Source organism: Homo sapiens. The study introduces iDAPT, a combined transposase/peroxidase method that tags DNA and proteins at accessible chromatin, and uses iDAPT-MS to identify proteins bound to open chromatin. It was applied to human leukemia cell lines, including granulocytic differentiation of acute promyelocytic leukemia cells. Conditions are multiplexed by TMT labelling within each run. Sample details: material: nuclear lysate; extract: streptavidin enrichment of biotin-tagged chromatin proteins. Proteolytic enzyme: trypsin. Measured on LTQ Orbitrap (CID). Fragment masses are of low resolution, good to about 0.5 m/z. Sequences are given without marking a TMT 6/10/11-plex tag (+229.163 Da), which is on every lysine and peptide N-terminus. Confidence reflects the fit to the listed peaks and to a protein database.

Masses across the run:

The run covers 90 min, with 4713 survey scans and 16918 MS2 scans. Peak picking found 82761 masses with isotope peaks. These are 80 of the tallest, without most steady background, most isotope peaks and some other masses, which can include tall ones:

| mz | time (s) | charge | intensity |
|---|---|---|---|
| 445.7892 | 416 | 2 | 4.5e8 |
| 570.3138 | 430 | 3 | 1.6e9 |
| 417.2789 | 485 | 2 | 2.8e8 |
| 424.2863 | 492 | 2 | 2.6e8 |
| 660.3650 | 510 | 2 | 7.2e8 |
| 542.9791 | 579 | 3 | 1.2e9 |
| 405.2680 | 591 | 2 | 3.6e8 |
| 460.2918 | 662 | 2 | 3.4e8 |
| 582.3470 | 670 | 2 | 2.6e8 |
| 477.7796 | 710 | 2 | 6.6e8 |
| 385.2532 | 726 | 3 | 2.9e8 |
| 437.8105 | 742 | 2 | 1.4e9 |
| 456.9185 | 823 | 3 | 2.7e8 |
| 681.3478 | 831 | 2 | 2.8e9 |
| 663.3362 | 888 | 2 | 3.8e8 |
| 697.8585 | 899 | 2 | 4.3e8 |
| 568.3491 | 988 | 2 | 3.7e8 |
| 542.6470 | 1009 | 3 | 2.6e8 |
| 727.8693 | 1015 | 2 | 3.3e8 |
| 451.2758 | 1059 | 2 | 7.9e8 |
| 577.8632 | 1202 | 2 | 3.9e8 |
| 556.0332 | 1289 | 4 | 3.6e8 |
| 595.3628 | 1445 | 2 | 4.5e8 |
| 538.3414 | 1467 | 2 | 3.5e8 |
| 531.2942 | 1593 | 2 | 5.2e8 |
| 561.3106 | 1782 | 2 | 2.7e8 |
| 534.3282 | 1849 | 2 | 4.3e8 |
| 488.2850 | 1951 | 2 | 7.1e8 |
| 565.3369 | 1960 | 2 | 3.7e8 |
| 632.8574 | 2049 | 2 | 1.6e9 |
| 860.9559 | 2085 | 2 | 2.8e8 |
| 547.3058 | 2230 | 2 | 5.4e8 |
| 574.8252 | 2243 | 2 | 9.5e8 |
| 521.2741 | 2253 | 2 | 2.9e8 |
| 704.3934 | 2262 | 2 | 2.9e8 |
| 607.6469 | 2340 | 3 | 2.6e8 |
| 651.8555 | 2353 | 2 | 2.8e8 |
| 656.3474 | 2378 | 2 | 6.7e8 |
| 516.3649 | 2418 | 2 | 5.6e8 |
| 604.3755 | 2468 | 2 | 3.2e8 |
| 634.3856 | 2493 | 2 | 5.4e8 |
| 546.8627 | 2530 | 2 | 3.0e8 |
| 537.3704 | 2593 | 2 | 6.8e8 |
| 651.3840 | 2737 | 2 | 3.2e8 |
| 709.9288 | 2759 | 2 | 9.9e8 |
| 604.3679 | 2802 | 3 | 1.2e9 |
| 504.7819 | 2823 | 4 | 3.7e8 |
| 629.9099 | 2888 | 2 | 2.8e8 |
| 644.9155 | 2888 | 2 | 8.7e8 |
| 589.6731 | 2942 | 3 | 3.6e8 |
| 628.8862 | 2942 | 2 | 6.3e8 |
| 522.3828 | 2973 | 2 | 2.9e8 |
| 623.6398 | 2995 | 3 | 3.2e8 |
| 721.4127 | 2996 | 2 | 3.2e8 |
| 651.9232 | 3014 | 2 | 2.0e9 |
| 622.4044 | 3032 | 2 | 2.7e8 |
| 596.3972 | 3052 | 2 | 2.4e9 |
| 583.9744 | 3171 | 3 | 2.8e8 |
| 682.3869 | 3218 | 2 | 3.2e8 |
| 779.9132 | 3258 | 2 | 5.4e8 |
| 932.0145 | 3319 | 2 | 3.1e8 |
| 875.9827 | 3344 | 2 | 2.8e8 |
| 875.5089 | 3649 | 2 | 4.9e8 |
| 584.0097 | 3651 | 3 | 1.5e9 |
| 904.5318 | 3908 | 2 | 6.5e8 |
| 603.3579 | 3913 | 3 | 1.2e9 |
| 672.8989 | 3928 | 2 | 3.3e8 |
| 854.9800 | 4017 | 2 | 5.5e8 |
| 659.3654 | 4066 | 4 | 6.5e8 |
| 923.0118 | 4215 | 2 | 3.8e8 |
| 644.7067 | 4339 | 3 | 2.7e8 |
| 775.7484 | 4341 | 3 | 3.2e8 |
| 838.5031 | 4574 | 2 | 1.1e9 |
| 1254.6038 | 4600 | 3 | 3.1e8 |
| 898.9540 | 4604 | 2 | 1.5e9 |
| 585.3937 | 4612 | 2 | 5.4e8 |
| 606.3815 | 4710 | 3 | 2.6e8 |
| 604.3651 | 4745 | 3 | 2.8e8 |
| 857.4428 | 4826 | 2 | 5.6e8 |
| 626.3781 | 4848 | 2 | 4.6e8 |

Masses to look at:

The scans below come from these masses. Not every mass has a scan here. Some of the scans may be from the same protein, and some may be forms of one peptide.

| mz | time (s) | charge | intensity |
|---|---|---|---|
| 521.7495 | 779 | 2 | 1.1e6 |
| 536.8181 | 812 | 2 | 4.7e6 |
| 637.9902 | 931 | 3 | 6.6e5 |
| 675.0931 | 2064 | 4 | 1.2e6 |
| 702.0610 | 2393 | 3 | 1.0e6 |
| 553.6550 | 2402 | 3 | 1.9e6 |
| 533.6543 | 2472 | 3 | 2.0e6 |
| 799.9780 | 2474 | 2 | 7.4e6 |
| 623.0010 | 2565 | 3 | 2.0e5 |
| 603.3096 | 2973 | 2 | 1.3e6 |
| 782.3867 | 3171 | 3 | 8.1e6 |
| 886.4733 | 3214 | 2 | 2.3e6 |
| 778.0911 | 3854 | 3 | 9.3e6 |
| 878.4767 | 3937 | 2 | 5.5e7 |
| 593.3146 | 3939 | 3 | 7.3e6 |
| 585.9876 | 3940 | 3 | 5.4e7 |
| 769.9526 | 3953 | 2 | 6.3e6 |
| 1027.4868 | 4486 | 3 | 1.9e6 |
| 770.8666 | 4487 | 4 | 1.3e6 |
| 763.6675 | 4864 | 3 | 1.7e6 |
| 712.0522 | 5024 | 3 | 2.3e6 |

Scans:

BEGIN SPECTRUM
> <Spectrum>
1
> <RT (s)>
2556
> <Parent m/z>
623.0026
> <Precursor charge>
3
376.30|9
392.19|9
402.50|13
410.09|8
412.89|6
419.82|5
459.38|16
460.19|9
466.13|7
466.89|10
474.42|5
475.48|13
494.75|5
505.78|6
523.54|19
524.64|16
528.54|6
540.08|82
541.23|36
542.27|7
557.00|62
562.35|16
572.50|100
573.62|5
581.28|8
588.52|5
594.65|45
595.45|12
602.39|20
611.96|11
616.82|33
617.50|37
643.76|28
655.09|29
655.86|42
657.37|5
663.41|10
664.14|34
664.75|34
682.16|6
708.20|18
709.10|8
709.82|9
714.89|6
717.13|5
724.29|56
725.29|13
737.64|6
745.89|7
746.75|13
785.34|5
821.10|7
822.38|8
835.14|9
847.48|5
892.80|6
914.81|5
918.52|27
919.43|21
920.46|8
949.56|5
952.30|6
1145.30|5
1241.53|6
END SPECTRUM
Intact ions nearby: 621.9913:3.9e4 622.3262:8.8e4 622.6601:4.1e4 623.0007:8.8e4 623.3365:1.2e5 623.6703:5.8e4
Suggested sequence: GPGVPSPQPDVTMLSR (0.30)
Annotated peaks:
  918.52 y8
  572.50 y10²⁺
  664.14 y12²⁺
  540.08 b4
  724.29 b6
  949.56 b8
  475.48 b8²⁺
  581.28 b10²⁺
  746.75 b13²⁺
  466.13 b8-H2O²⁺
  523.54 y9²⁺ or b9²⁺
  616.82 p-H2O³⁺
  541.23 b4 13C
  725.29 b6 13C

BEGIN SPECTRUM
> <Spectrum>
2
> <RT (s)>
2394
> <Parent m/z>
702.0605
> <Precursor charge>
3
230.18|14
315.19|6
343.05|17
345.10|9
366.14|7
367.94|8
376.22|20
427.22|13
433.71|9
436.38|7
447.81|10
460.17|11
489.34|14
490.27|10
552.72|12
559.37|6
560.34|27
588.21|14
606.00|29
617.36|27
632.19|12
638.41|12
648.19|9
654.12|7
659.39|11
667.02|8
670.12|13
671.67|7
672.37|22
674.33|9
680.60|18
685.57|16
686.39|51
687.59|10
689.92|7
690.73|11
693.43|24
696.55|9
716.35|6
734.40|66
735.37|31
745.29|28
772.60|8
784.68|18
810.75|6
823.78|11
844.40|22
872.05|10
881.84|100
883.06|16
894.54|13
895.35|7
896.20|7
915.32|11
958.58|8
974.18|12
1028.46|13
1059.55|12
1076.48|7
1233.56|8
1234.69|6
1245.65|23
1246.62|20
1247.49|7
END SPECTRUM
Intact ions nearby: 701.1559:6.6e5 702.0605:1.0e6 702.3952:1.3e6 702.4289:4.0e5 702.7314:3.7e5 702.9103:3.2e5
Suggested sequence: LPPHGYPLEHPFNK (0.99)
Annotated peaks:
  376.22 y1
  734.40 y4
  367.94 y4²⁺
  436.38 y5²⁺
  606.00 y8²⁺
  784.68 y11²⁺
  881.84 y13²⁺
  588.21 y13³⁺
  343.05 b1
  674.33 b4
  894.54 b6
  447.81 b6²⁺
  552.72 b8²⁺
  1233.56 b9
  617.36 b9²⁺
  315.19 a1
  735.37 y4 13C
  895.35 b6 13C
  1234.69 b9 13C

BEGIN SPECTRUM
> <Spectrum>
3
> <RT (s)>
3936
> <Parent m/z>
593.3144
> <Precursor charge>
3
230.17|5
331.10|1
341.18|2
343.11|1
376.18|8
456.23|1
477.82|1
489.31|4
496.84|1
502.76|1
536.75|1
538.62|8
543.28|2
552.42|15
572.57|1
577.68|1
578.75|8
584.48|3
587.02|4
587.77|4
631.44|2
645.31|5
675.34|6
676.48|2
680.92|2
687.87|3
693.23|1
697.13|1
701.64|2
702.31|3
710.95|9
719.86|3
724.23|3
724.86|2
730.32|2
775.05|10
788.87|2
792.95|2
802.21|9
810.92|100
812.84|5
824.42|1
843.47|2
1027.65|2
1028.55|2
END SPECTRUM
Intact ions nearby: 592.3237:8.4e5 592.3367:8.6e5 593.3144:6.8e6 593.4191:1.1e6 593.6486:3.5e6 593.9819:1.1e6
Suggested sequence: TSFQMAGEWLK with a sodium ion in place of a proton (+21.982 Da); the site is not settled (0.40)
Annotated peaks:
  376.18 y1
  489.31 y2
  724.23 y10²⁺
  552.42 b8²⁺
  645.31 b9²⁺
  701.64 b10²⁺

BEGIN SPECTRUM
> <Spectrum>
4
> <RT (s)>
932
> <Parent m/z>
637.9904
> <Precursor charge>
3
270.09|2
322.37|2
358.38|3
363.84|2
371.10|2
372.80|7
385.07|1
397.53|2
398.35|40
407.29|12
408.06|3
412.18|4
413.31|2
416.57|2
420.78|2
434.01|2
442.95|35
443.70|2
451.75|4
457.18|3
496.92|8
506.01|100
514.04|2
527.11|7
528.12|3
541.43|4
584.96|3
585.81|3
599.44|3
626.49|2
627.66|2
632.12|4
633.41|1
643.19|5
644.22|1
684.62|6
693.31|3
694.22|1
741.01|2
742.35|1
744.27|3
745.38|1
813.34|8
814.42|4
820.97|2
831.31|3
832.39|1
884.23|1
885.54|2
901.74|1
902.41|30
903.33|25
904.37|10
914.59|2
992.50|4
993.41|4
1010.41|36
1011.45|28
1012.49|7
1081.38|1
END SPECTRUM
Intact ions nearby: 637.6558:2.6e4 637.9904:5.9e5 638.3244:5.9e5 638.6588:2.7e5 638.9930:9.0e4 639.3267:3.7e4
Suggested sequence: QVGETSAPGDTLDGT[Dehydrated]PR (0.40); alternatively QVGETSAPGDT[Dehydrated]LDGTPR (0.35); alternatively QVGETSAPGDTLD[Dehydrated]GTPR (0.10)
The peaks do not settle the modification site.
Annotated peaks, taking the likeliest candidate:
  412.18 y4
  527.11 y5
  1010.41 y10
  506.01 y10²⁺
  541.43 y11²⁺
  643.19 b4
  744.27 b5
  831.31 b6
  902.41 b7
  693.31 b12²⁺
  993.41 y10-NH3
  813.34 b6-H2O
  407.29 b6-H2O²⁺
  528.12 y5 13C
  644.22 b4 13C
  745.38 b5 13C
  832.39 b6 13C
  1011.45 y10 13C

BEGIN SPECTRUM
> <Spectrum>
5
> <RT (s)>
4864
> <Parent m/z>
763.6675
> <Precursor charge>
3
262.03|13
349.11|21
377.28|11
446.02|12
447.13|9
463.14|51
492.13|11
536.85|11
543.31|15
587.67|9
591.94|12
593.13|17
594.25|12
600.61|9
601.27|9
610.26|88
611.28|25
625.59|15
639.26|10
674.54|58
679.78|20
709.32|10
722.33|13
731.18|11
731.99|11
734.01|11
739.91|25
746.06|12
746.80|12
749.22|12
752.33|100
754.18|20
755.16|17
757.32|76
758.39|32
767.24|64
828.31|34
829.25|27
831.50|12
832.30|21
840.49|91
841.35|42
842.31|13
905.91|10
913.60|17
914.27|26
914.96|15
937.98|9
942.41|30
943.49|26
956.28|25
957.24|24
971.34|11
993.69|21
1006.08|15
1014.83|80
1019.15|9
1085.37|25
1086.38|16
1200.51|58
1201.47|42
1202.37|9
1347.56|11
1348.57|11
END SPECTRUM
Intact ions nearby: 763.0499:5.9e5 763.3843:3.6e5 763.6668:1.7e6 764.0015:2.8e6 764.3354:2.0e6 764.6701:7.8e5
Suggested sequence: FDFDSDEDFNAFFNSSR (0.99)
Annotated peaks:
  262.03 y2
  349.11 y3
  463.14 y4
  610.26 y5
  757.32 y6
  828.31 y7
  942.41 y8
  377.28 b1
  492.13 b2
  639.26 b3
  754.18 b4
  956.28 b6
  1085.37 b7
  1200.51 b8
  600.61 b8²⁺
  1347.56 b9
  674.54 b9²⁺
  731.18 b10²⁺
  767.24 b11²⁺
  840.49 b12²⁺
  971.34 b14²⁺
  1014.83 b15²⁺
  722.33 b10-H2O²⁺
  831.50 b12-H2O²⁺
  758.39 y6 13C
  1086.38 b7 13C
  1201.47 b8 13C
  1348.57 b9 13C

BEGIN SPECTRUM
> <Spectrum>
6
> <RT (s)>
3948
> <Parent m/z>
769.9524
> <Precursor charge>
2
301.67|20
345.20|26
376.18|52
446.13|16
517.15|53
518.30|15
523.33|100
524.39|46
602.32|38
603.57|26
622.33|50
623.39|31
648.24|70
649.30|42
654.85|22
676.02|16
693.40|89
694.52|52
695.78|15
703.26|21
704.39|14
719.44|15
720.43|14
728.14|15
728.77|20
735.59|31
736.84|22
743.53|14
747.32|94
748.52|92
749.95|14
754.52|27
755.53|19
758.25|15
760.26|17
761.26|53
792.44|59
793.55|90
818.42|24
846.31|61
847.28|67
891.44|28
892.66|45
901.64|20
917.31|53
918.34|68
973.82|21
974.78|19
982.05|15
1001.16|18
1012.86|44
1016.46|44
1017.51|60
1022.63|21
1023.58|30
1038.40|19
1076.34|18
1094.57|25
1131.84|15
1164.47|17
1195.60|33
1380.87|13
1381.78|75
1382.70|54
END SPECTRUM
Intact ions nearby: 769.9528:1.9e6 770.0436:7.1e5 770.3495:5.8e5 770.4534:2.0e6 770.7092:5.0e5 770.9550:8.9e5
Suggested sequence: DTAMVVAVFK (0.99)
Annotated peaks:
  376.18 y1
  523.33 y2
  622.33 y3
  693.40 y4
  792.44 y5
  891.44 y6
  1022.63 y7
  345.20 b1
  446.13 b2
  517.15 b3
  648.24 b4
  747.32 b5
  846.31 b6
  917.31 b7
  1016.46 b8
  818.42 a6
  761.26 p-H2O²⁺
  518.30 b3 13C
  524.39 y2 13C
  694.52 y4 13C

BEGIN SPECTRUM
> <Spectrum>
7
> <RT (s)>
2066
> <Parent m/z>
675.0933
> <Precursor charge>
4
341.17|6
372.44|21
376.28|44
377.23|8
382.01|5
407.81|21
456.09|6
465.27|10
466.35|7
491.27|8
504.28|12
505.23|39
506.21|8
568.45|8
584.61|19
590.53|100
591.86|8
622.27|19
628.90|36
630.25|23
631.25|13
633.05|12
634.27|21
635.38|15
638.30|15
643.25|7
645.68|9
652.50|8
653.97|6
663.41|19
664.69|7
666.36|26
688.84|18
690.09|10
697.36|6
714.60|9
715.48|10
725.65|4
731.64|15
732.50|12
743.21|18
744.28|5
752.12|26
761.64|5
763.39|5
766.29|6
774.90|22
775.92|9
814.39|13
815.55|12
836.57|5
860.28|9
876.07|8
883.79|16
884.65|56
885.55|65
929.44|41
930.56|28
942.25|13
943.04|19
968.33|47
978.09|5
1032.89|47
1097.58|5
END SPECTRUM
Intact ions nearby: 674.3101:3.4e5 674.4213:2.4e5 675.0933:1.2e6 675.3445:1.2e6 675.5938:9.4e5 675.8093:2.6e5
Suggested sequence: LASELADPDQPREDPAEEEK (0.99)
Annotated peaks:
  376.28 y1
  505.23 y2
  634.27 y3
  763.39 y4
  666.36 y9²⁺
  836.57 y12²⁺
  884.65 y13²⁺
  590.53 y13³⁺
  942.25 y14²⁺
  628.90 y14³⁺
  978.09 y15²⁺
  690.09 y16³⁺
  630.25 b4
  814.39 b6
  929.44 b7
  883.79 b14²⁺
  968.33 b16²⁺
  1032.89 b17²⁺
  377.23 y1 13C
  506.21 y2 13C
  930.56 b7 13C

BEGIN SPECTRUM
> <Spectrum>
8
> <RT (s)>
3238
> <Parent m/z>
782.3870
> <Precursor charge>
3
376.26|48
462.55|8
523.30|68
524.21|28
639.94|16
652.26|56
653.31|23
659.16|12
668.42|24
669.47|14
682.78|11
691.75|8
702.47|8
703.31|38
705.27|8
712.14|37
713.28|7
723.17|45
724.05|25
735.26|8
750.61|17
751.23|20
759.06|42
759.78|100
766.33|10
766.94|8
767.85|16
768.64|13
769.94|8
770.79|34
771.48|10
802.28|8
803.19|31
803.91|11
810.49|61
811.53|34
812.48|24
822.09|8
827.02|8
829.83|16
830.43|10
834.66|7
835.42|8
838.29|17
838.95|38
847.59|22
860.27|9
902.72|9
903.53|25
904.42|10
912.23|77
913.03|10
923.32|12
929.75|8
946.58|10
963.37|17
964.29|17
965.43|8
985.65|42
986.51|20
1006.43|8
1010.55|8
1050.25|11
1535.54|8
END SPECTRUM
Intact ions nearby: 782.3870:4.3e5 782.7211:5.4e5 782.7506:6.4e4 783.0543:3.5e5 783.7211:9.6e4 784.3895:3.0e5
Suggested sequence: VMNMEESNNGSLSAEFK (0.99)
Annotated peaks:
  376.26 y1
  523.30 y2
  652.26 y3
  723.17 y4
  810.49 y5
  923.32 y6
  462.55 y6²⁺
  1010.55 y7
  691.75 y11²⁺
  705.27 b4
  963.37 b6
  1050.25 b7
  668.42 b10²⁺
  712.14 b11²⁺
  1535.54 b12
  847.59 b14²⁺
  912.23 b15²⁺
  985.65 b16²⁺
  682.78 y11-H2O²⁺
  659.16 b10-H2O²⁺
  838.29 b14-H2O²⁺
  524.21 y2 13C
  653.31 y3 13C
  724.05 y4 13C
  811.53 y5 13C

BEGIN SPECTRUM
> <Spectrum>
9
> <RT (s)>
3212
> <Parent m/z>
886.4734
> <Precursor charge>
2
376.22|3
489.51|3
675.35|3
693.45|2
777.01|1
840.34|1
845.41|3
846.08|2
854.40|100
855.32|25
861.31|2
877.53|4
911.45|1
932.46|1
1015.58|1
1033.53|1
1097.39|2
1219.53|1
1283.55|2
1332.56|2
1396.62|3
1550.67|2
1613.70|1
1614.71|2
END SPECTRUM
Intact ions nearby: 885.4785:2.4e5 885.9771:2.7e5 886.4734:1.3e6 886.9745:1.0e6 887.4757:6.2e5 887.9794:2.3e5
Suggested sequence: TSFQM[Oxidation]AGEWLK (0.90)
Annotated peaks:
  376.22 y1
  489.51 y2
  861.31 y5
  932.46 y6
  693.45 b4
  840.34 b5
  911.45 b6
  1097.39 b8
  1283.55 b9
  1396.62 b10
  877.53 p-H2O²⁺

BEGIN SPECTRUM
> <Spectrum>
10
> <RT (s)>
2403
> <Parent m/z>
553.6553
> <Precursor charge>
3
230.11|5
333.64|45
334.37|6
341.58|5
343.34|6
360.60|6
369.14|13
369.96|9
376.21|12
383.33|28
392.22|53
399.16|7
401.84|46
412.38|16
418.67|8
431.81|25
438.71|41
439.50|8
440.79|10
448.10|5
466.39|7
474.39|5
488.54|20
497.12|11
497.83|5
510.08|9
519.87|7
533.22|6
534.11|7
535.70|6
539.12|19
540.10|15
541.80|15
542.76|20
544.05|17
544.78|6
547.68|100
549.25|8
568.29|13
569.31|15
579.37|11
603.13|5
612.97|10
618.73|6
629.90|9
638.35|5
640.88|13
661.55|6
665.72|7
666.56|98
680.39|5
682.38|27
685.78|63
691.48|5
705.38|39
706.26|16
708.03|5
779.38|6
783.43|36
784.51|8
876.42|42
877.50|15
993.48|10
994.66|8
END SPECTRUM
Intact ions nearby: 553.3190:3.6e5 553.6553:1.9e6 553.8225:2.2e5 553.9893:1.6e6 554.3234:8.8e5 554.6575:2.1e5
Suggested sequence: LPGANTPLPGLSHR (0.99)
Annotated peaks:
  399.16 y3
  569.31 y5
  333.64 y6²⁺
  779.38 y7
  876.42 y8
  438.71 y8²⁺
  343.34 b1
  568.29 b4
  682.38 b5
  783.43 b6
  392.22 b6²⁺
  440.79 b7²⁺
  993.48 b8
  431.81 b7-H2O²⁺
  412.38 a2
  547.68 p-H2O³⁺
  784.51 b6 13C
  877.50 y8 13C
  994.66 b8 13C

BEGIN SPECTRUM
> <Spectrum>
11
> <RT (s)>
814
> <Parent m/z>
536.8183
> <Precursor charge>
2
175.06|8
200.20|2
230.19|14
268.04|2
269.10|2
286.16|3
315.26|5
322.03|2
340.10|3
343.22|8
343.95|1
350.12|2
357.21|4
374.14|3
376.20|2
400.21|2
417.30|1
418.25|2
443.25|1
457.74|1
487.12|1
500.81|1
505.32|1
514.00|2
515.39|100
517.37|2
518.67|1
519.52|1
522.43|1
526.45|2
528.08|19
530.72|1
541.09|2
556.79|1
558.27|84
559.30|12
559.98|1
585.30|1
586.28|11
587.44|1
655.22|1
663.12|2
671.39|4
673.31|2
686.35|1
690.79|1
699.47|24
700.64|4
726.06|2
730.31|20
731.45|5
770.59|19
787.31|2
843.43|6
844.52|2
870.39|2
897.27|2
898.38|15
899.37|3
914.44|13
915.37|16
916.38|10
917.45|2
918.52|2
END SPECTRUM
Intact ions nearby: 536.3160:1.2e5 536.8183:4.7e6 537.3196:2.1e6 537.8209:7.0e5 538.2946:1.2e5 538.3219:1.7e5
Suggested sequence: IGDAIAQR (0.99)
Annotated peaks:
  175.06 y1
  374.14 y3
  558.27 y5
  673.31 y6
  730.31 y7
  343.22 b1
  400.21 b2
  515.39 b3
  586.28 b4
  699.47 b5
  770.59 b6
  898.38 b7
  286.16 y2-NH3
  315.26 a1
  671.39 a5
  870.39 a7
  528.08 p-H2O²⁺
  559.30 y5 13C
  587.44 b4 13C
  700.64 b5 13C
  731.45 y7 13C
  899.37 b7 13C

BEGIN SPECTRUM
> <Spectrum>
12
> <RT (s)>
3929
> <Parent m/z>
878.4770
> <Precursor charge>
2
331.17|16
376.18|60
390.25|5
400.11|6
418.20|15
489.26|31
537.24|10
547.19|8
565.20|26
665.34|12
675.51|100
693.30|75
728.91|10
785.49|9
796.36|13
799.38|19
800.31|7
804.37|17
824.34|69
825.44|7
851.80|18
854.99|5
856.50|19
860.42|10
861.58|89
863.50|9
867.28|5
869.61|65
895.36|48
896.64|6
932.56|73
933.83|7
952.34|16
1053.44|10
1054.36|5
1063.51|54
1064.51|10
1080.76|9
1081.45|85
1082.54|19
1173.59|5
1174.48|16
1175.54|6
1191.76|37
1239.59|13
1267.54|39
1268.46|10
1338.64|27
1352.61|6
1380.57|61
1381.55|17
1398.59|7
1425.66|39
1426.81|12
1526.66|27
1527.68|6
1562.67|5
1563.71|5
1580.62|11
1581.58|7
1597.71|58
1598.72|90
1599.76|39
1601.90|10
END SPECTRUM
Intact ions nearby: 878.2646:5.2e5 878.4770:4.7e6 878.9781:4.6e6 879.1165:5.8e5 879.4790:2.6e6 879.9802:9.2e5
Relative to scan 9, the neutral mass is about 15.99 Da lighter. The peaks in common include that scan's b4, y1, y2, y5 and y6. Shifted by that mass: scan 9's b5 to 824.34, b6 to 895.36, b8 to 1081.45, b9 to 1267.54, b10 to 1380.57.
Suggested sequence: TSFQMAGEWLK (0.99)
Annotated peaks:
  376.18 y1
  489.26 y2
  675.51 y3
  804.37 y4
  861.58 y5
  932.56 y6
  1063.51 y7
  1191.76 y8
  1338.64 y9
  1425.66 y10
  331.17 b1
  418.20 b2
  565.20 b3
  693.30 b4
  824.34 b5
  895.36 b6
  952.34 b7
  1081.45 b8
  1267.54 b9
  1380.57 b10
  1173.59 y8-H2O
  1174.48 y8-NH3
  400.11 b2-H2O
  547.19 b3-H2O
  390.25 a2
  537.24 a3
  665.34 a4
  796.36 a5
  1053.44 a8
  1352.61 a10
  869.61 p-H2O²⁺
  825.44 b5 13C
  1064.51 y7 13C
  1082.54 b8 13C
  1175.54 y8-NH3 13C
  1268.46 b9 13C
  1381.55 b10 13C
  1426.81 y10 13C

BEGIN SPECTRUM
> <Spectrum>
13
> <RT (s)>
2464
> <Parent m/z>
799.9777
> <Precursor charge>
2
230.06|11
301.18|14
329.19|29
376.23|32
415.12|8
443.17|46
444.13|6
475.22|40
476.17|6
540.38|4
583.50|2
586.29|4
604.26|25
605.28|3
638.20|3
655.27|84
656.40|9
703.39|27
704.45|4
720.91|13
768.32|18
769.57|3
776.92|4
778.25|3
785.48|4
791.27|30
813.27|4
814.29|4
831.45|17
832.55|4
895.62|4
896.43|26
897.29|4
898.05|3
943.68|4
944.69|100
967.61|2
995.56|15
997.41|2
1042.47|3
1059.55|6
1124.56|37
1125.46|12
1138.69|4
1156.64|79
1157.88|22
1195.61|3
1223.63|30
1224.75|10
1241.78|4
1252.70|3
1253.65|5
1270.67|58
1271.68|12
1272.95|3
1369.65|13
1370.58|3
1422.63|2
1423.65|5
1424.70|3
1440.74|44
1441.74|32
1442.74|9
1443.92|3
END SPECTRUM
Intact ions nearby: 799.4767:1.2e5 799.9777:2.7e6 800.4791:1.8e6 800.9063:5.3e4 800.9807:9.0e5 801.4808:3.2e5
Suggested sequence: VNPDLQVEVK (0.99)
Annotated peaks:
  376.23 y1
  475.22 y2
  604.26 y3
  703.39 y4
  831.45 y5
  944.69 y6
  1059.55 y7
  1156.64 y8
  1270.67 y9
  329.19 b1
  443.17 b2
  540.38 b3
  655.27 b4
  768.32 b5
  896.43 b6
  995.56 b7
  1124.56 b8
  1223.63 b9
  586.29 y3-H2O
  1042.47 y7-NH3
  1138.69 y8-H2O
  1252.70 y9-H2O
  1253.65 y9-NH3
  638.20 b4-NH3
  301.18 a1
  415.12 a2
  967.61 a7
  1195.61 a9
  791.27 p-H2O²⁺
  444.13 b2 13C
  476.17 y2 13C
  605.28 y3 13C
  656.40 b4 13C
  704.45 y4 13C
  832.55 y5 13C
  897.29 b6 13C
  1125.46 b8 13C
  1224.75 b9 13C
  1271.68 y9 13C

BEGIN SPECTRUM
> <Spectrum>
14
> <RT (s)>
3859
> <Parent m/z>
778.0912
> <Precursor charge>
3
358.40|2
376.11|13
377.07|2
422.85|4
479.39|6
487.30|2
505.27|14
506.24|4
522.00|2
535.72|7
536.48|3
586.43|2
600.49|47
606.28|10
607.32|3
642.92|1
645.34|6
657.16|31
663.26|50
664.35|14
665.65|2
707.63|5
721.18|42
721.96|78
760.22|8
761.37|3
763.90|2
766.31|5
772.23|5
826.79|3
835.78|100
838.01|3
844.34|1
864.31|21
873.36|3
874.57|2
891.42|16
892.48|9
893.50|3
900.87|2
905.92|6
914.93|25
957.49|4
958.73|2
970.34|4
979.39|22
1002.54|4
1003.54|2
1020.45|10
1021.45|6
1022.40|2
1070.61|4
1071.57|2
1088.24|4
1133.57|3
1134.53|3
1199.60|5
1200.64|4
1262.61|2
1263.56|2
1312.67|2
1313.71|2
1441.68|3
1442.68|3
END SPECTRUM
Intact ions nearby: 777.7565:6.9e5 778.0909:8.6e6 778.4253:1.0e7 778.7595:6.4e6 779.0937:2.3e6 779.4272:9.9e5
Suggested sequence: REAEELIEIEIDGTEK (0.99)
Annotated peaks:
  376.11 y1
  505.27 y2
  606.28 y3
  663.26 y4
  891.42 y6
  1020.45 y7
  1133.57 y8
  1262.61 y9
  844.34 b5
  422.85 b5²⁺
  957.49 b6
  479.39 b6²⁺
  1070.61 b7
  535.72 b7²⁺
  1199.60 b8
  600.49 b8²⁺
  1312.67 b9
  657.16 b9²⁺
  1441.68 b10
  721.18 b10²⁺
  835.78 b12²⁺
  864.31 b13²⁺
  914.93 b14²⁺
  979.39 b15²⁺
  645.34 y4-H2O
  873.36 y6-H2O
  1002.54 y7-H2O
  377.07 y1 13C
  506.24 y2 13C
  607.32 y3 13C
  664.35 y4 13C
  892.48 y6 13C
  1003.54 y7-H2O 13C
  1021.45 y7 13C
  1071.57 b7 13C
  1134.53 y8 13C
  1200.64 b8 13C
  1442.68 b10 13C

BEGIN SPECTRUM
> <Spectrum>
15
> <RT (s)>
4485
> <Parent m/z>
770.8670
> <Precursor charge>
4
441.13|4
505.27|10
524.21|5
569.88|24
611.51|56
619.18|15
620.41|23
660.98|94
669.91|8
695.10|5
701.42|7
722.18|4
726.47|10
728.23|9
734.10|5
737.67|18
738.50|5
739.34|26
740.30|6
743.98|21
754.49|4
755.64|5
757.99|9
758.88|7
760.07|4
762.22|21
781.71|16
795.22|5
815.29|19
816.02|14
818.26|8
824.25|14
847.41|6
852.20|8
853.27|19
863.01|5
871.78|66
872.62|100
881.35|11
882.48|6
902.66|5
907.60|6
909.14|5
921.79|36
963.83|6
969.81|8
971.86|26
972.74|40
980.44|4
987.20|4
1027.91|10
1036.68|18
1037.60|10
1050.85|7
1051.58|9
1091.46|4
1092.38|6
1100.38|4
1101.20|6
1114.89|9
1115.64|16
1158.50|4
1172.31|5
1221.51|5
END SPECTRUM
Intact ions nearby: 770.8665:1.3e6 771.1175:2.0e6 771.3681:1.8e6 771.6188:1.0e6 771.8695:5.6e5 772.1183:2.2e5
Suggested sequence: GAFNFDQETVINPETGEQIQSWYR plus a sodium ion in place of a proton (+21.982 Da), site not determined (0.90)
Annotated peaks:
  524.21 y3
  611.51 y4
  739.34 y5
  980.44 y7
  815.29 y13²⁺
  871.78 y14²⁺
  921.79 y15²⁺
  971.86 y16²⁺
  1036.68 y17²⁺
  505.27 b3
  619.18 b4
  881.35 b6
  569.88 b8²⁺
  620.41 b9²⁺
  726.47 b11²⁺
  907.60 b14²⁺
  1114.89 b18²⁺
  1221.51 b9-H2O
  740.30 y5 13C
  882.48 b6 13C

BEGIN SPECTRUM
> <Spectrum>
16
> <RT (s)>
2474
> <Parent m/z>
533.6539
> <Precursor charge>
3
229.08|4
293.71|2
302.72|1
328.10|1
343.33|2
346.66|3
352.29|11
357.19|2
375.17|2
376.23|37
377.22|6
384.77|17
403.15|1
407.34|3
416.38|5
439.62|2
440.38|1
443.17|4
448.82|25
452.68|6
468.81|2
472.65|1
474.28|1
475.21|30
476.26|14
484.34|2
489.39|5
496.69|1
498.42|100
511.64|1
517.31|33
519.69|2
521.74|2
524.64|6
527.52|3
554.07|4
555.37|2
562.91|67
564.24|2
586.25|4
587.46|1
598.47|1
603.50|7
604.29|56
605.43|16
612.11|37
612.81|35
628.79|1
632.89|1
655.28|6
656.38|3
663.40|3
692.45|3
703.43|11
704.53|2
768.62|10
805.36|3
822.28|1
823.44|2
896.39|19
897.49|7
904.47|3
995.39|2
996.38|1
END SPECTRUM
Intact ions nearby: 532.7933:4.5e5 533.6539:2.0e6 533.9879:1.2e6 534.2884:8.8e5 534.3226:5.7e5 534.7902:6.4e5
Same neutral mass as scan 13, at another charge and at about the same time. Shared peaks include that scan's b2, b4, b6, y1, y2, y3 and y4.
Suggested sequence: VNPDLQVEVK (0.99)
Annotated peaks:
  376.23 y1
  475.21 y2
  604.29 y3
  703.43 y4
  352.29 y4²⁺
  416.38 y5²⁺
  443.17 b2
  655.28 b4
  384.77 b5²⁺
  896.39 b6
  448.82 b6²⁺
  498.42 b7²⁺
  562.91 b8²⁺
  612.11 b9²⁺
  586.25 y3-H2O
  489.39 b7-H2O²⁺
  377.22 y1 13C
  605.43 y3 13C
  656.38 b4 13C
  704.53 y4 13C
  897.49 b6 13C

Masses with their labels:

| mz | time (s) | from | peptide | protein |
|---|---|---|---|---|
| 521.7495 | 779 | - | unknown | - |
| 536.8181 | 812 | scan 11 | IGDAIAQR | PLD1 |
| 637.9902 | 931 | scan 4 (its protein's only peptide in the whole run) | QVGETSAPGDTLDGT[Dehydrated]PR (site uncertain) | ARHGEF12 (rests on one peptide) |
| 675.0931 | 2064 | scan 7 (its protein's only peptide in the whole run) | LASELADPDQPREDPAEEEK | SLC20A2 (rests on one peptide) |
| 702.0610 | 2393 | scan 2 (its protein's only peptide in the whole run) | LPPHGYPLEHPFNK | ASH2L (rests on one peptide) |
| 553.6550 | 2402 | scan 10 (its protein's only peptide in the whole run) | LPGANTPLPGLSHR | PHF12 (rests on one peptide) |
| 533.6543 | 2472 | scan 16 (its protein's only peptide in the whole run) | VNPDLQVEVK | ZFR (rests on one peptide) |
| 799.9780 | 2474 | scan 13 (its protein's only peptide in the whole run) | VNPDLQVEVK | ZFR (rests on one peptide) |
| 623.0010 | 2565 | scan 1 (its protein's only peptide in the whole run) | GPGVPSPQPDVTMLSR (only a guess) | BLOC1S1, if the peptide is right (rests on one peptide) |
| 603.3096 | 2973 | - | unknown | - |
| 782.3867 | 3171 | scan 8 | VMNMEESNNGSLSAEFK | STAT3 |
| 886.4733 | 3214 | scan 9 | TSFQM[Oxidation]AGEWLK | XPO5 |
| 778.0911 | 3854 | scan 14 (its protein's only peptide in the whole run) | REAEELIEIEIDGTEK | GABPA (rests on one peptide) |
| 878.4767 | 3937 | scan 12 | TSFQMAGEWLK | XPO5 |
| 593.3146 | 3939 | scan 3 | TSFQMAGEWLK with a sodium ion in place of a proton (+21.982 Da); the site is not settled (only a guess) | XPO5, if the peptide is right |
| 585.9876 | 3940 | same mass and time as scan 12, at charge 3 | TSFQMAGEWLK | XPO5 |
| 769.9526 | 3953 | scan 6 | DTAMVVAVFK | KDM5A |
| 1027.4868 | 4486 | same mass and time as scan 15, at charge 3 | GAFNFDQETVINPETGEQIQSWYR with a sodium ion in place of a proton (+21.982 Da); the site is not settled | DPP3 |
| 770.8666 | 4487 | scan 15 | GAFNFDQETVINPETGEQIQSWYR and a sodium ion in place of a proton (+21.982 Da), position not fixed by the fragments | DPP3 |
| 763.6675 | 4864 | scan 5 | FDFDSDEDFNAFFNSSR | XPO5 |
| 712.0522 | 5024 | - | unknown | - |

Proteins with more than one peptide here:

- Scans 5, 9 and 12: 2 peptides of Exportin-5 (XPO5, Q9HAV4). These scans cover residues 424-440 and 457-467 of its 1204 residues. Scan 3 may belong here too.